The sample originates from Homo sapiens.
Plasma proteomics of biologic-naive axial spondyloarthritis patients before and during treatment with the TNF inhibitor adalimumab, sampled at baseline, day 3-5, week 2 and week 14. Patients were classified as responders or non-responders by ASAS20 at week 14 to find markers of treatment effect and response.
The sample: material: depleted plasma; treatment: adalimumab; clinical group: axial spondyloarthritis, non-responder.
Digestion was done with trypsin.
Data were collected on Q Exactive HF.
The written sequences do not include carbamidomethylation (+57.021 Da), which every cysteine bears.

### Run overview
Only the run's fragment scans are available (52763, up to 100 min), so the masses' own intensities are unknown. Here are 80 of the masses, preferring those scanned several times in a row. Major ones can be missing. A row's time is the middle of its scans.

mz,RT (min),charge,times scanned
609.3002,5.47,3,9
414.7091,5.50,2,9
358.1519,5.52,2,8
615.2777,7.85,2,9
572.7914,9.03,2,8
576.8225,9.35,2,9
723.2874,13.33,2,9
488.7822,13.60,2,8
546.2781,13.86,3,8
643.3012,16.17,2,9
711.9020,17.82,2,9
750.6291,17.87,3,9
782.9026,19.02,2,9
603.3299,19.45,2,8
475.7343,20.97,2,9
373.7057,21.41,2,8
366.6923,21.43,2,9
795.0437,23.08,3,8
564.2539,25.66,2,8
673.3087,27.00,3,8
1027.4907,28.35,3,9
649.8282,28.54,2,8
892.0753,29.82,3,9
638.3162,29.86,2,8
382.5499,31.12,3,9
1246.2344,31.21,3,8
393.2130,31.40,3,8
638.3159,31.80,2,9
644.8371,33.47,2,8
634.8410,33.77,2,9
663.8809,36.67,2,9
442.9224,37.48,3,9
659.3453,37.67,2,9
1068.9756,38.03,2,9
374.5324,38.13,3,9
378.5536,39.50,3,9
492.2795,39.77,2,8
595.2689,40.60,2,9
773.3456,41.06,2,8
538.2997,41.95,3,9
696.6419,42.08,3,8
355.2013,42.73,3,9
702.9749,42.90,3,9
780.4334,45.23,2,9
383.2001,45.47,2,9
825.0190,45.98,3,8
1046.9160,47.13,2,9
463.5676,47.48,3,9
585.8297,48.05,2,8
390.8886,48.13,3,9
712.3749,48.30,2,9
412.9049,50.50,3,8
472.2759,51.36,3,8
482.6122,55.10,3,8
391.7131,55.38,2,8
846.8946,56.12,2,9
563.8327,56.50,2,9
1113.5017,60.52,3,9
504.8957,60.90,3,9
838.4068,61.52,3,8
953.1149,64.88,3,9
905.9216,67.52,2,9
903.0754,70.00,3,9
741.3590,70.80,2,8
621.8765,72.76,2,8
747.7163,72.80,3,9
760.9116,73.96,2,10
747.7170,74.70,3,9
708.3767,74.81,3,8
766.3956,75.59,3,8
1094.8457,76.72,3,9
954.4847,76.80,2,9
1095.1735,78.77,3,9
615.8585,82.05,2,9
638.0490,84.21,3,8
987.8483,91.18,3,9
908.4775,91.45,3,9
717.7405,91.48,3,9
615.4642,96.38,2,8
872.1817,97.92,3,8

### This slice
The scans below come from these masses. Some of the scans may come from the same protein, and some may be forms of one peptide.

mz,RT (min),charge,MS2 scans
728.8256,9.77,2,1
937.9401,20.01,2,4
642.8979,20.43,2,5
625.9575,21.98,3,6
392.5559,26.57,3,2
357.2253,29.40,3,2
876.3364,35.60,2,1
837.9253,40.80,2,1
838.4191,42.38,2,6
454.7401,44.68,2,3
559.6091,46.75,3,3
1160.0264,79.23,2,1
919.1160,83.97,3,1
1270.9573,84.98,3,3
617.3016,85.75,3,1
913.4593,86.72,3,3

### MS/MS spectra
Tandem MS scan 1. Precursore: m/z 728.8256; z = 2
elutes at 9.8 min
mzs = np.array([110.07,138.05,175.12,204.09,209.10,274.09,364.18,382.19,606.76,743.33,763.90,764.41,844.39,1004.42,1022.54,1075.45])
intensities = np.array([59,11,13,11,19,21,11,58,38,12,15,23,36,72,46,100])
Best hit: MLHACTSEGSAHR - very high, 99%
Protein: Hepatocyte growth factor activator serine protease (HGFAC, Q04756)
Matched peaks: imm(H) at 110.07, y1 at 175.12, internal-HA at 209.10, b3-H2O at 364.18, b3 at 382.19, y11^2+ at 606.76, y7 at 743.33, y8 at 844.39, y9 at 1004.42, y10 at 1075.45

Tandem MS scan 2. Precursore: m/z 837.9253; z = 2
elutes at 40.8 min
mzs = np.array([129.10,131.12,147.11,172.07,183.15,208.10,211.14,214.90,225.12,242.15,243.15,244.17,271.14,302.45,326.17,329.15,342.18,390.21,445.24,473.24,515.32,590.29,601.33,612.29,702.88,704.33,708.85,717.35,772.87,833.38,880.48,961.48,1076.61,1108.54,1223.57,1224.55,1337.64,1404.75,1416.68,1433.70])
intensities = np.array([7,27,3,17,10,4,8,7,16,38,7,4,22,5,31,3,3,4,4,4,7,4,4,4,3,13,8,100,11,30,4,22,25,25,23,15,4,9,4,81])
Best hit: LQPLDFKENAEQSR - very high, 99%
Protein: Antithrombin-III (SERPINC1, P01008)
Matched peaks: internal-PL-CO at 183.15, internal-PL at 211.14, b2-NH3 at 225.12, b2 at 242.15, internal-PLD at 326.17, internal-AEQ at 329.15, y3 at 390.21, internal-PLDF at 473.24, y5 at 590.29, internal-PLDFK at 601.33, y10^2+ at 612.29, y6 at 704.33, y12-NH3^2+ at 708.85, y12^2+ at 717.35, y13-NH3^2+ at 772.87, y7 at 833.38, y8 at 961.48, y9 at 1108.54, y10 at 1223.57, y12-NH3 at 1416.68, y12 at 1433.70

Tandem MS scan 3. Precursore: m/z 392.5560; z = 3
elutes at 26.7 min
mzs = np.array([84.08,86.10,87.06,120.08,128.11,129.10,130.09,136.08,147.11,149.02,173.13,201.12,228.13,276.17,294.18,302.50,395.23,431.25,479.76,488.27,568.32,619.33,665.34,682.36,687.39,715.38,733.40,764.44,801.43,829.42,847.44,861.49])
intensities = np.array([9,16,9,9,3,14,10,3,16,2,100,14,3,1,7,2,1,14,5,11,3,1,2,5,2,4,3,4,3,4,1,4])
Best hit: SLNPNRVTFK - very high, 99%
Protein: Antithrombin-III (SERPINC1, P01008)
Matched peaks: imm(K-NH3) at 84.08, imm(L/I) at 86.10, imm(N) at 87.06, imm(F) at 120.08, y1-H2O at 129.10, y1-NH3 at 130.09, y1 at 147.11, a2 at 173.13, b2 at 201.12, internal-LN at 228.13, y2-H2O at 276.17, y2 at 294.18, y3 at 395.23, y7^2+ at 431.25, y8-NH3^2+ at 479.76, y8^2+ at 488.27, internal-PNRVT at 568.32, b6-NH3 at 665.34, b6 at 682.36, y6 at 764.44, y7 at 861.49

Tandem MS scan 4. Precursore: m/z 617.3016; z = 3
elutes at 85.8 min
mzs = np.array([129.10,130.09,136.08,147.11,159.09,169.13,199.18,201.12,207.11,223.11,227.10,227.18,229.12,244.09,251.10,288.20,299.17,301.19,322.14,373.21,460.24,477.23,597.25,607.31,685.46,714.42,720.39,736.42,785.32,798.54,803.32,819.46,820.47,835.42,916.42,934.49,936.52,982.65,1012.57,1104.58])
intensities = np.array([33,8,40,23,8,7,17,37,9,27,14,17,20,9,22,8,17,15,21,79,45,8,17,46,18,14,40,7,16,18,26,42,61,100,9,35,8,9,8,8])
Best hit: EQ[Deamidated]LQDMGLVDLFSPEK - moderate, 70% / EQLQ[Deamidated]DMGLVDLFSPEK - very low, 25%
Same sequence; the site is what is uncertain.
Protein: Antithrombin-III (SERPINC1, P01008)
Matched peaks for the first candidate: y1-H2O at 129.10, y1-NH3 at 130.09, y1 at 147.11, internal-DL-CO at 201.12, internal-PE at 227.10, internal-DL at 229.12, internal-QD at 244.09, y3 at 373.21, y4 at 460.24, b5-H2O at 597.25, y5 at 607.31, y6 at 720.39, b7-H2O at 785.32, b7 at 803.32, y7 at 835.42, b8 at 916.42, y8 at 934.49, y10 at 1104.58

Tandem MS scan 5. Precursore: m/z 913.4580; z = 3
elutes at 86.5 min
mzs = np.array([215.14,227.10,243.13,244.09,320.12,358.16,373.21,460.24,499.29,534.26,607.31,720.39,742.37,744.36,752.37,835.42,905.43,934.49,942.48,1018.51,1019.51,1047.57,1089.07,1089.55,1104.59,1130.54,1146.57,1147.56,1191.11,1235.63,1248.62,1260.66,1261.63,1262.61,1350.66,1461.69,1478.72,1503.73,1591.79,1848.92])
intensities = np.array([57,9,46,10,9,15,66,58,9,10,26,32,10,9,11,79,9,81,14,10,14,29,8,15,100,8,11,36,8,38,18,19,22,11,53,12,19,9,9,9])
Best hit: IEDGFSLKEQLQDMGLVDLFSPEK - very high, 99%
Protein: Antithrombin-III (SERPINC1, P01008)
Matched peaks: a2 at 215.14, internal-PE at 227.10, b2 at 243.13, internal-QD at 244.09, internal-DGF at 320.12, b3 at 358.16, y3 at 373.21, y4 at 460.24, y5 at 607.31, y6 at 720.39, b7-H2O at 744.36, b13^2+ at 752.37, y7 at 835.42, y8 at 934.49, b9 at 1019.51, y9 at 1047.57, y19^2+ at 1089.07, y10 at 1104.59, b10-NH3 at 1130.54, b10 at 1147.56, y21^2+ at 1191.11, y11 at 1235.63, y22^2+ at 1248.62, b11 at 1260.66, y12 at 1350.66, y13-NH3 at 1461.69, y13 at 1478.72, b13 at 1503.73, y14 at 1591.79

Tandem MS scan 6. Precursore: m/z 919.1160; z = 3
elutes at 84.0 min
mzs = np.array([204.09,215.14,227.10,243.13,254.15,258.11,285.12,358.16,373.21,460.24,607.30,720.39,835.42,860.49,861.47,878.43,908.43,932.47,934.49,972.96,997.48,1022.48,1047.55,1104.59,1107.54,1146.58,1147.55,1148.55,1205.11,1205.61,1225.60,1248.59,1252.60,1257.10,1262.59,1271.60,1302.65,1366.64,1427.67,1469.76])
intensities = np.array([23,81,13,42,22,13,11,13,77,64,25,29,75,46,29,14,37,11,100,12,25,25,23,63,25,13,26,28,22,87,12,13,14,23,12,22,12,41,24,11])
Compared with scan 5, this peptide measures about 16.97 Da heavier. The peaks in common include scan 5's y3, y4, y5, y6, y7, y8, y9 and y10. Moved by the same mass, divided by the ion's charge: scan 5's y22^2+ to 1257.10.
Best hit: IEDGFSLKEQLQ[Deamidated]DM[Oxidation]GLVDLFSPEK - low, 60% / IEDGFSLKEQ[Deamidated]LQDM[Oxidation]GLVDLFSPEK - very low, 35%
Same sequence; the site is what is uncertain.
Protein: Antithrombin-III (SERPINC1, P01008)
Matched peaks for the first candidate: a2 at 215.14, internal-PE at 227.10, b2 at 243.13, internal-EQ at 258.11, b3 at 358.16, y3 at 373.21, y4 at 460.24, y5 at 607.30, y6 at 720.39, y7 at 835.42, y8 at 934.49, y17^2+ at 997.48, y9 at 1047.55, y10 at 1104.59, b10 at 1147.55, b20^2+ at 1148.55, y22-NH3^2+ at 1248.59, y22^2+ at 1257.10, y12-CH4SO at 1302.65, y12 at 1366.64

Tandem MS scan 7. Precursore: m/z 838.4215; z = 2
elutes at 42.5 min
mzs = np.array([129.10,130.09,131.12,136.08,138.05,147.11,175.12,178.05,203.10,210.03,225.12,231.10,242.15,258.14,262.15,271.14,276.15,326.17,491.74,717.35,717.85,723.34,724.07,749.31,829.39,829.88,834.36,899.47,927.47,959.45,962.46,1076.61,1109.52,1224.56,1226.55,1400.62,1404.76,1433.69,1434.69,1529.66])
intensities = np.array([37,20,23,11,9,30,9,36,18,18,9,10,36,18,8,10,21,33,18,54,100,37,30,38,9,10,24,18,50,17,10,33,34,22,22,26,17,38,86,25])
Compared with scan 2, the neutral mass is about 0.99 Da heavier. Recurring here: scan 2's b2. Moved by the same mass: that scan's y7 to 834.36, y8 to 962.46, y9 to 1109.52, y10 to 1224.56, y12 to 1434.69.
Best hit: LQPLDFKENAEQ[Deamidated]SR - moderate, 75% / LQPLDFKEN[Deamidated]AEQSR - very low, 20%
Same sequence; the site is what is uncertain.
Protein: Antithrombin-III (SERPINC1, P01008)
Matched peaks for the first candidate: y1 at 175.12, b2-NH3 at 225.12, b2 at 242.15, y2 at 262.15, internal-PLD at 326.17, y12^2+ at 717.85, y7 at 834.36, y8 at 962.46, y9 at 1109.52, y10 at 1224.56, y12 at 1434.69

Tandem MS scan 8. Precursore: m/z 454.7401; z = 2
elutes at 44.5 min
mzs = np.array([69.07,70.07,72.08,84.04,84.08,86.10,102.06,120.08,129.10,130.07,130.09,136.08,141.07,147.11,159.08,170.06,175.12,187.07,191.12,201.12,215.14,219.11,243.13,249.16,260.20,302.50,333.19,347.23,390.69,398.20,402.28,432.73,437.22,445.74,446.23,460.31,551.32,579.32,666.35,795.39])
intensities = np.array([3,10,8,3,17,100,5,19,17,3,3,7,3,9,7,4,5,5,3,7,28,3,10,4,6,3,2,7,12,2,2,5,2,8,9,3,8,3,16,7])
Best hit: IEDGFSLK - very high, 99%
Protein: Antithrombin-III (SERPINC1, P01008)
Matched peaks: imm(E-H2O) at 84.04, imm(K-NH3) at 84.08, imm(L/I) at 86.10, imm(E) at 102.06, imm(F) at 120.08, y1-H2O at 129.10, y1-NH3 at 130.09, y1 at 147.11, internal-SL at 201.12, a2 at 215.14, b2 at 243.13, y2 at 260.20, y3 at 347.23, y7^2+ at 398.20, prec-H2O^2+ at 445.74, y5 at 551.32, y6 at 666.35, y7 at 795.39

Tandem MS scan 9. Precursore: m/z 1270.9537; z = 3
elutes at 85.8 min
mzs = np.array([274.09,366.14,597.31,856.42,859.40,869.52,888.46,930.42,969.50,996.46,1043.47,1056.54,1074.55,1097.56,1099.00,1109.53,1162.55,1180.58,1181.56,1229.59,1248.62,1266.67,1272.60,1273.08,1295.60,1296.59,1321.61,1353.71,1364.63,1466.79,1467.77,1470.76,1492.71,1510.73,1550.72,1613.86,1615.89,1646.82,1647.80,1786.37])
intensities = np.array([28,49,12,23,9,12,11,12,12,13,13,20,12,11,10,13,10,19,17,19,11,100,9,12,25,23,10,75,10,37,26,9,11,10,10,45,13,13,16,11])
Best hit: FATTFYQHLADSKNDN[Deamidated]DNIFLSPLSISTAFAMTK via the M+1 peak - low, 50% / FATTFYQHLADSKN[Deamidated]DNDNIFLSPLSISTAFAMTK via the M+1 peak - very low, 35%
Protein: Antithrombin-III (SERPINC1, P01008)
Matched peaks for the first candidate: y5 at 597.31, y8 at 856.42, b7 at 859.40, y9 at 969.50, b8 at 996.46, y10 at 1056.54, b19^2+ at 1099.00, b9 at 1109.53, b10 at 1180.58, y12 at 1266.67, b11 at 1295.60, y13 at 1353.71, b12-H2O at 1364.63, y14 at 1466.79, b13-H2O at 1492.71, b13 at 1510.73, y15 at 1613.86

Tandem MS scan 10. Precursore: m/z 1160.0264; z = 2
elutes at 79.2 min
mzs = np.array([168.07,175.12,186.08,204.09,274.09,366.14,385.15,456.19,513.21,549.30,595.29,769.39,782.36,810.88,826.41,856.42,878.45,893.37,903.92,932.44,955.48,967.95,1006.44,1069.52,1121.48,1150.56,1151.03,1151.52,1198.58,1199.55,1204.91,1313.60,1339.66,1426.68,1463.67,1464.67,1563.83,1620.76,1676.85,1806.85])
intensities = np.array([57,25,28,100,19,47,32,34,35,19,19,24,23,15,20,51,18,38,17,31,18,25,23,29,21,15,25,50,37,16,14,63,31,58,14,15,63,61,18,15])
Best hit: CQ[Ammonia-loss]IAGWGHLDENVSGYSSSLR - moderate, 75%
Protein: Hepatocyte growth factor activator serine protease (HGFAC, Q04756), if the peptide is right
Matched peaks: y1 at 175.12, b3 at 385.15, b4 at 456.19, b5 at 513.21, y5 at 549.30, y7 at 769.39, y14^2+ at 782.36, y15^2+ at 810.88, y8 at 856.42, b8 at 893.37, y16^2+ at 903.92, y17^2+ at 932.44, y9 at 955.48, y18^2+ at 967.95, b9 at 1006.44, y10 at 1069.52, b10 at 1121.48, prec-H2O^2+ at 1151.03, prec-NH3^2+ at 1151.52, y11 at 1198.58, y12 at 1313.60, y13 at 1426.68, y15 at 1620.76, y16 at 1806.85

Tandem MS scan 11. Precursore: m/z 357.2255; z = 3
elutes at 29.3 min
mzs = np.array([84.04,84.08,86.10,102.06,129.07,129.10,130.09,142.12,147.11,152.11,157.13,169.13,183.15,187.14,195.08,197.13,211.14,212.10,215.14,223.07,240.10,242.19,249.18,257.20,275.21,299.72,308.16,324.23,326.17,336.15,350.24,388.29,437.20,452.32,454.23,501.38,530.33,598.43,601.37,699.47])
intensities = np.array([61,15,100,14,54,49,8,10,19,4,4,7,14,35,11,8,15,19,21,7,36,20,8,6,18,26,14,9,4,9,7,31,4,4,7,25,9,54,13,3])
Best hit: EQLTPLIKK - very high, 99%
Protein: Apolipoprotein A-II (APOA2, P02652)
Matched peaks: imm(E-H2O) at 84.04, imm(K-NH3) at 84.08, imm(L/I) at 86.10, a1 at 102.06, y1-H2O at 129.10, y1-NH3 at 130.09, y1 at 147.11, internal-PL-CO at 183.15, internal-LT-CO at 187.14, internal-LT-H2O at 197.13, internal-PL at 211.14, internal-LT at 215.14, b2-H2O at 240.10, internal-IK at 242.19, y2-H2O at 257.20, y2 at 275.21, y5^2+ at 299.72, internal-PLI at 324.23, y6^2+ at 350.24, y3 at 388.29, internal-PLIK at 452.32, b4-H2O at 454.23, y4 at 501.38, y5 at 598.43, y6 at 699.47

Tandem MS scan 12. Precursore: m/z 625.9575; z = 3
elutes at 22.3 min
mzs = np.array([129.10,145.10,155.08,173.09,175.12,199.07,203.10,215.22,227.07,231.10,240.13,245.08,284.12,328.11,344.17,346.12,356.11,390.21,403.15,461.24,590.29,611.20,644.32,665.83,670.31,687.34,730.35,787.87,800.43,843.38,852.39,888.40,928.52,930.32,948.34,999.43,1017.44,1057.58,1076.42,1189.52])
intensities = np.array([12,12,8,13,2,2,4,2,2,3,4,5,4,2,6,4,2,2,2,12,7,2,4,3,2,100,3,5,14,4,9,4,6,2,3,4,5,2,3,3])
Best hit: ATEDEGSEQ[Deamidated]KIPEATNR - high, 90%
Protein: Antithrombin-III (SERPINC1, P01008)
Matched peaks: a2 at 145.10, b2-H2O at 155.08, b2 at 173.09, y1 at 175.12, internal-TE-CO at 203.10, internal-ED-H2O at 227.07, internal-TE at 231.10, internal-ED at 245.08, b3-H2O at 284.12, internal-TED-H2O at 328.11, y6^2+ at 344.17, internal-TED at 346.12, y3 at 390.21, internal-EGSE at 403.15, y4 at 461.24, y5 at 590.29, y12^2+ at 665.83, y6-NH3 at 670.31, y6 at 687.34, y13^2+ at 730.35, y14^2+ at 787.87, y7 at 800.43, y15-H2O^2+ at 843.38, y15^2+ at 852.39, y8 at 928.52, b9-H2O at 930.32, b9 at 948.34, b10 at 1076.42, b11 at 1189.52

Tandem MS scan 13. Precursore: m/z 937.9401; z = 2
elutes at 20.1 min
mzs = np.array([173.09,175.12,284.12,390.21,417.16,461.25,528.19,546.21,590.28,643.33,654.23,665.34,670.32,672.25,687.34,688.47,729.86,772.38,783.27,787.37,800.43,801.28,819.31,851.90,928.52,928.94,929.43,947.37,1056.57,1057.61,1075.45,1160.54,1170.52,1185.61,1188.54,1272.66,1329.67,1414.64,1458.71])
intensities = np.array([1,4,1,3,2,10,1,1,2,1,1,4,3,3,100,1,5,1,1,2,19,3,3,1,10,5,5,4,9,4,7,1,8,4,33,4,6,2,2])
Compared with scan 12, this peptide measures about 0.99 Da lighter. Shared peaks include that scan's b2, y1, y3, y4, y5, y6, y7 and y8. Moved by the same mass, divided by the ion's charge: scan 12's b9 to 947.37, b10 to 1075.45, b11 to 1188.54, y12^2+ to 665.34, y13^2+ to 729.86.
Best hit: ATEDEGSEQKIPEATNR - very high, 99%
Protein: Antithrombin-III (SERPINC1, P01008)
Matched peaks: b2 at 173.09, y1 at 175.12, b3-H2O at 284.12, y3 at 390.21, b4 at 417.16, y4 at 461.25, b5-H2O at 528.19, b5 at 546.21, y5 at 590.28, y12^2+ at 665.34, y6-NH3 at 670.32, b7-H2O at 672.25, y6 at 687.34, y13^2+ at 729.86, y14^2+ at 787.37, y7 at 800.43, b8-H2O at 801.28, b8 at 819.31, y15^2+ at 851.90, y8 at 928.52, prec-H2O^2+ at 928.94, prec-NH3^2+ at 929.43, b9 at 947.37, y9 at 1056.57, b10 at 1075.45, a11 at 1160.54, b11-H2O at 1170.52, y10 at 1185.61, b11 at 1188.54, y11 at 1272.66, y12 at 1329.67, b13 at 1414.64, y13 at 1458.71

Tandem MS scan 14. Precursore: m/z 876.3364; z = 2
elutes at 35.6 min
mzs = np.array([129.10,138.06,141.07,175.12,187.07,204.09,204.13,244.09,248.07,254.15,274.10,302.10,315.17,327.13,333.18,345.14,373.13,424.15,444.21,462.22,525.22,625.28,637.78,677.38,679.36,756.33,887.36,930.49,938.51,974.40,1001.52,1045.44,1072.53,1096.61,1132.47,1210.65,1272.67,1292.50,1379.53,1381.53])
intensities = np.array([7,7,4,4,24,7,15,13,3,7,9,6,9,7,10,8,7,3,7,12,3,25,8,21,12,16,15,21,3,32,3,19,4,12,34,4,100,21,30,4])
Best hit: ADGESCSASMMYQ[Deamidated]EGK - very high, 99%
Protein: Antithrombin-III (SERPINC1, P01008)
Matched peaks: y1-H2O at 129.10, b2 at 187.07, y2 at 204.13, b3 at 244.09, internal-SC at 248.07, internal-DGE at 302.10, y3-H2O at 315.17, y3 at 333.18, a4 at 345.14, b4 at 373.13, y4-H2O at 444.21, y4 at 462.22, y5 at 625.28, y6 at 756.33, y7 at 887.36, y8 at 974.40, y9 at 1045.44, y10 at 1132.47, y11 at 1292.50, y12 at 1379.53

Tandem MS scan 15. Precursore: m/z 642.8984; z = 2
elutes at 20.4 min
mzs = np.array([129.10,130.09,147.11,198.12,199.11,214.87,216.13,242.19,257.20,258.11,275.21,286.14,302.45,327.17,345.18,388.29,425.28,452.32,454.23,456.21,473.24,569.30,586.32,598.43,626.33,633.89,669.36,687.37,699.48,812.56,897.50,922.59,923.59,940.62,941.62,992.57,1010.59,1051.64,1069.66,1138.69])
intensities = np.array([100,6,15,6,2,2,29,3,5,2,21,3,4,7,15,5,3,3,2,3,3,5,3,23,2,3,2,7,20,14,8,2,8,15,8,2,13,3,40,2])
Against scan 11, this peptide measures about 215.13 Da heavier. Recurring here: that scan's y1, y2, y3, y5 and y6.
Best hit: SKEQLTPLIKK - very high, 99%
Protein: Apolipoprotein A-II (APOA2, P02652)
Matched peaks: y1-H2O at 129.10, y1-NH3 at 130.09, y1 at 147.11, b2-H2O at 198.12, b2-NH3 at 199.11, b2 at 216.13, internal-IK at 242.19, y2-H2O at 257.20, internal-EQ at 258.11, y2 at 275.21, b3-H2O at 327.17, b3 at 345.18, y3 at 388.29, internal-LTPL at 425.28, internal-PLIK at 452.32, b4-NH3 at 456.21, b4 at 473.24, b5-NH3 at 569.30, b5 at 586.32, y5 at 598.43, prec-H2O^2+ at 633.89, b6-H2O at 669.36, b6 at 687.37, y6 at 699.48, y7 at 812.56, b8 at 897.50, y8-NH3 at 923.59, y8 at 940.62, b9-H2O at 992.57, b9 at 1010.59, y9-H2O at 1051.64, y9 at 1069.66, b10 at 1138.69

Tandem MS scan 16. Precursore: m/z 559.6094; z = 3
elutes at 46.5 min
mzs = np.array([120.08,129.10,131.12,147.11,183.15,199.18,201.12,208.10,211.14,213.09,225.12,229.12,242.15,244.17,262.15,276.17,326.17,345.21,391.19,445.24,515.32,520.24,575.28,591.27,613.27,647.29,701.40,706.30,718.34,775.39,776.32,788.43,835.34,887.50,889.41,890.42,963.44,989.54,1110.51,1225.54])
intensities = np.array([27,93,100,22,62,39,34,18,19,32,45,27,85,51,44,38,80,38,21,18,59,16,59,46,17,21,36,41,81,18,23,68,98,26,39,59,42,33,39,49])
Compared with scan 2, the neutral mass is about 1.97 Da heavier. Shared peaks include scan 2's b2. Shifted by that mass: scan 2's y6 to 706.30, y7 to 835.34, y8 to 963.44, y9 to 1110.51, y10 to 1225.54.
Best hit: LQPLDFKEN[Deamidated]AEQ[Deamidated]SR - very high, 99%
Protein: Antithrombin-III (SERPINC1, P01008)
Matched peaks: imm(F) at 120.08, b2-NH3 at 225.12, b2 at 242.15, y2 at 262.15, internal-PLD at 326.17, y3 at 391.19, y4 at 520.24, y5 at 591.27, y10^2+ at 613.27, y6 at 706.30, y12^2+ at 718.34, y7 at 835.34, y8 at 963.44, y9 at 1110.51, y10 at 1225.54

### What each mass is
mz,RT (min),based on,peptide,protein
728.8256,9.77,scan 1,MLHACTSEGSAHR,HGFAC
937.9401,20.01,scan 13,ATEDEGSEQKIPEATNR,SERPINC1
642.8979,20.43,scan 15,SKEQLTPLIKK,APOA2
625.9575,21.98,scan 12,ATEDEGSEQ[Deamidated]KIPEATNR,SERPINC1
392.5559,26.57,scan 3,SLNPNRVTFK,SERPINC1
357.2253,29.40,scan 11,EQLTPLIKK,APOA2
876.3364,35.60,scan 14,ADGESCSASMMYQ[Deamidated]EGK,SERPINC1
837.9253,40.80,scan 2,LQPLDFKENAEQSR,SERPINC1
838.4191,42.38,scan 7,LQPLDFKENAEQ[Deamidated]SR (site uncertain),SERPINC1
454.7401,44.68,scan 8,IEDGFSLK,SERPINC1
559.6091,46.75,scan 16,LQPLDFKEN[Deamidated]AEQ[Deamidated]SR,SERPINC1
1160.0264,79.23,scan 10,CQ[Ammonia-loss]IAGWGHLDENVSGYSSSLR (uncertain),"HGFAC, if the peptide is right"
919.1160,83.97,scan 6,IEDGFSLKEQLQ[Deamidated]DM[Oxidation]GLVDLFSPEK (site uncertain),SERPINC1
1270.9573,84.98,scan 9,FATTFYQHLADSKNDN[Deamidated]DNIFLSPLSISTAFAMTK via the M+1 peak (uncertain),SERPINC1
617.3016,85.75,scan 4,EQ[Deamidated]LQDMGLVDLFSPEK (site uncertain),SERPINC1
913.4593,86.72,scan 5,IEDGFSLKEQLQDMGLVDLFSPEK,SERPINC1

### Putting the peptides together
- Scans 2, 3, 4, 5, 6, 7, 8, 9, 12, 13, 14 and 16: 8 peptides of Antithrombin-III (SERPINC1, P01008). These scans cover residues 62-78, 90-123, 202-215, 274-289, 357-380 and 426-435 of its 464 residues.
- Scans 11 and 15: 2 peptides of Apolipoprotein A-II (APOA2, P02652). These scans cover residues 68-78 of its 100 residues.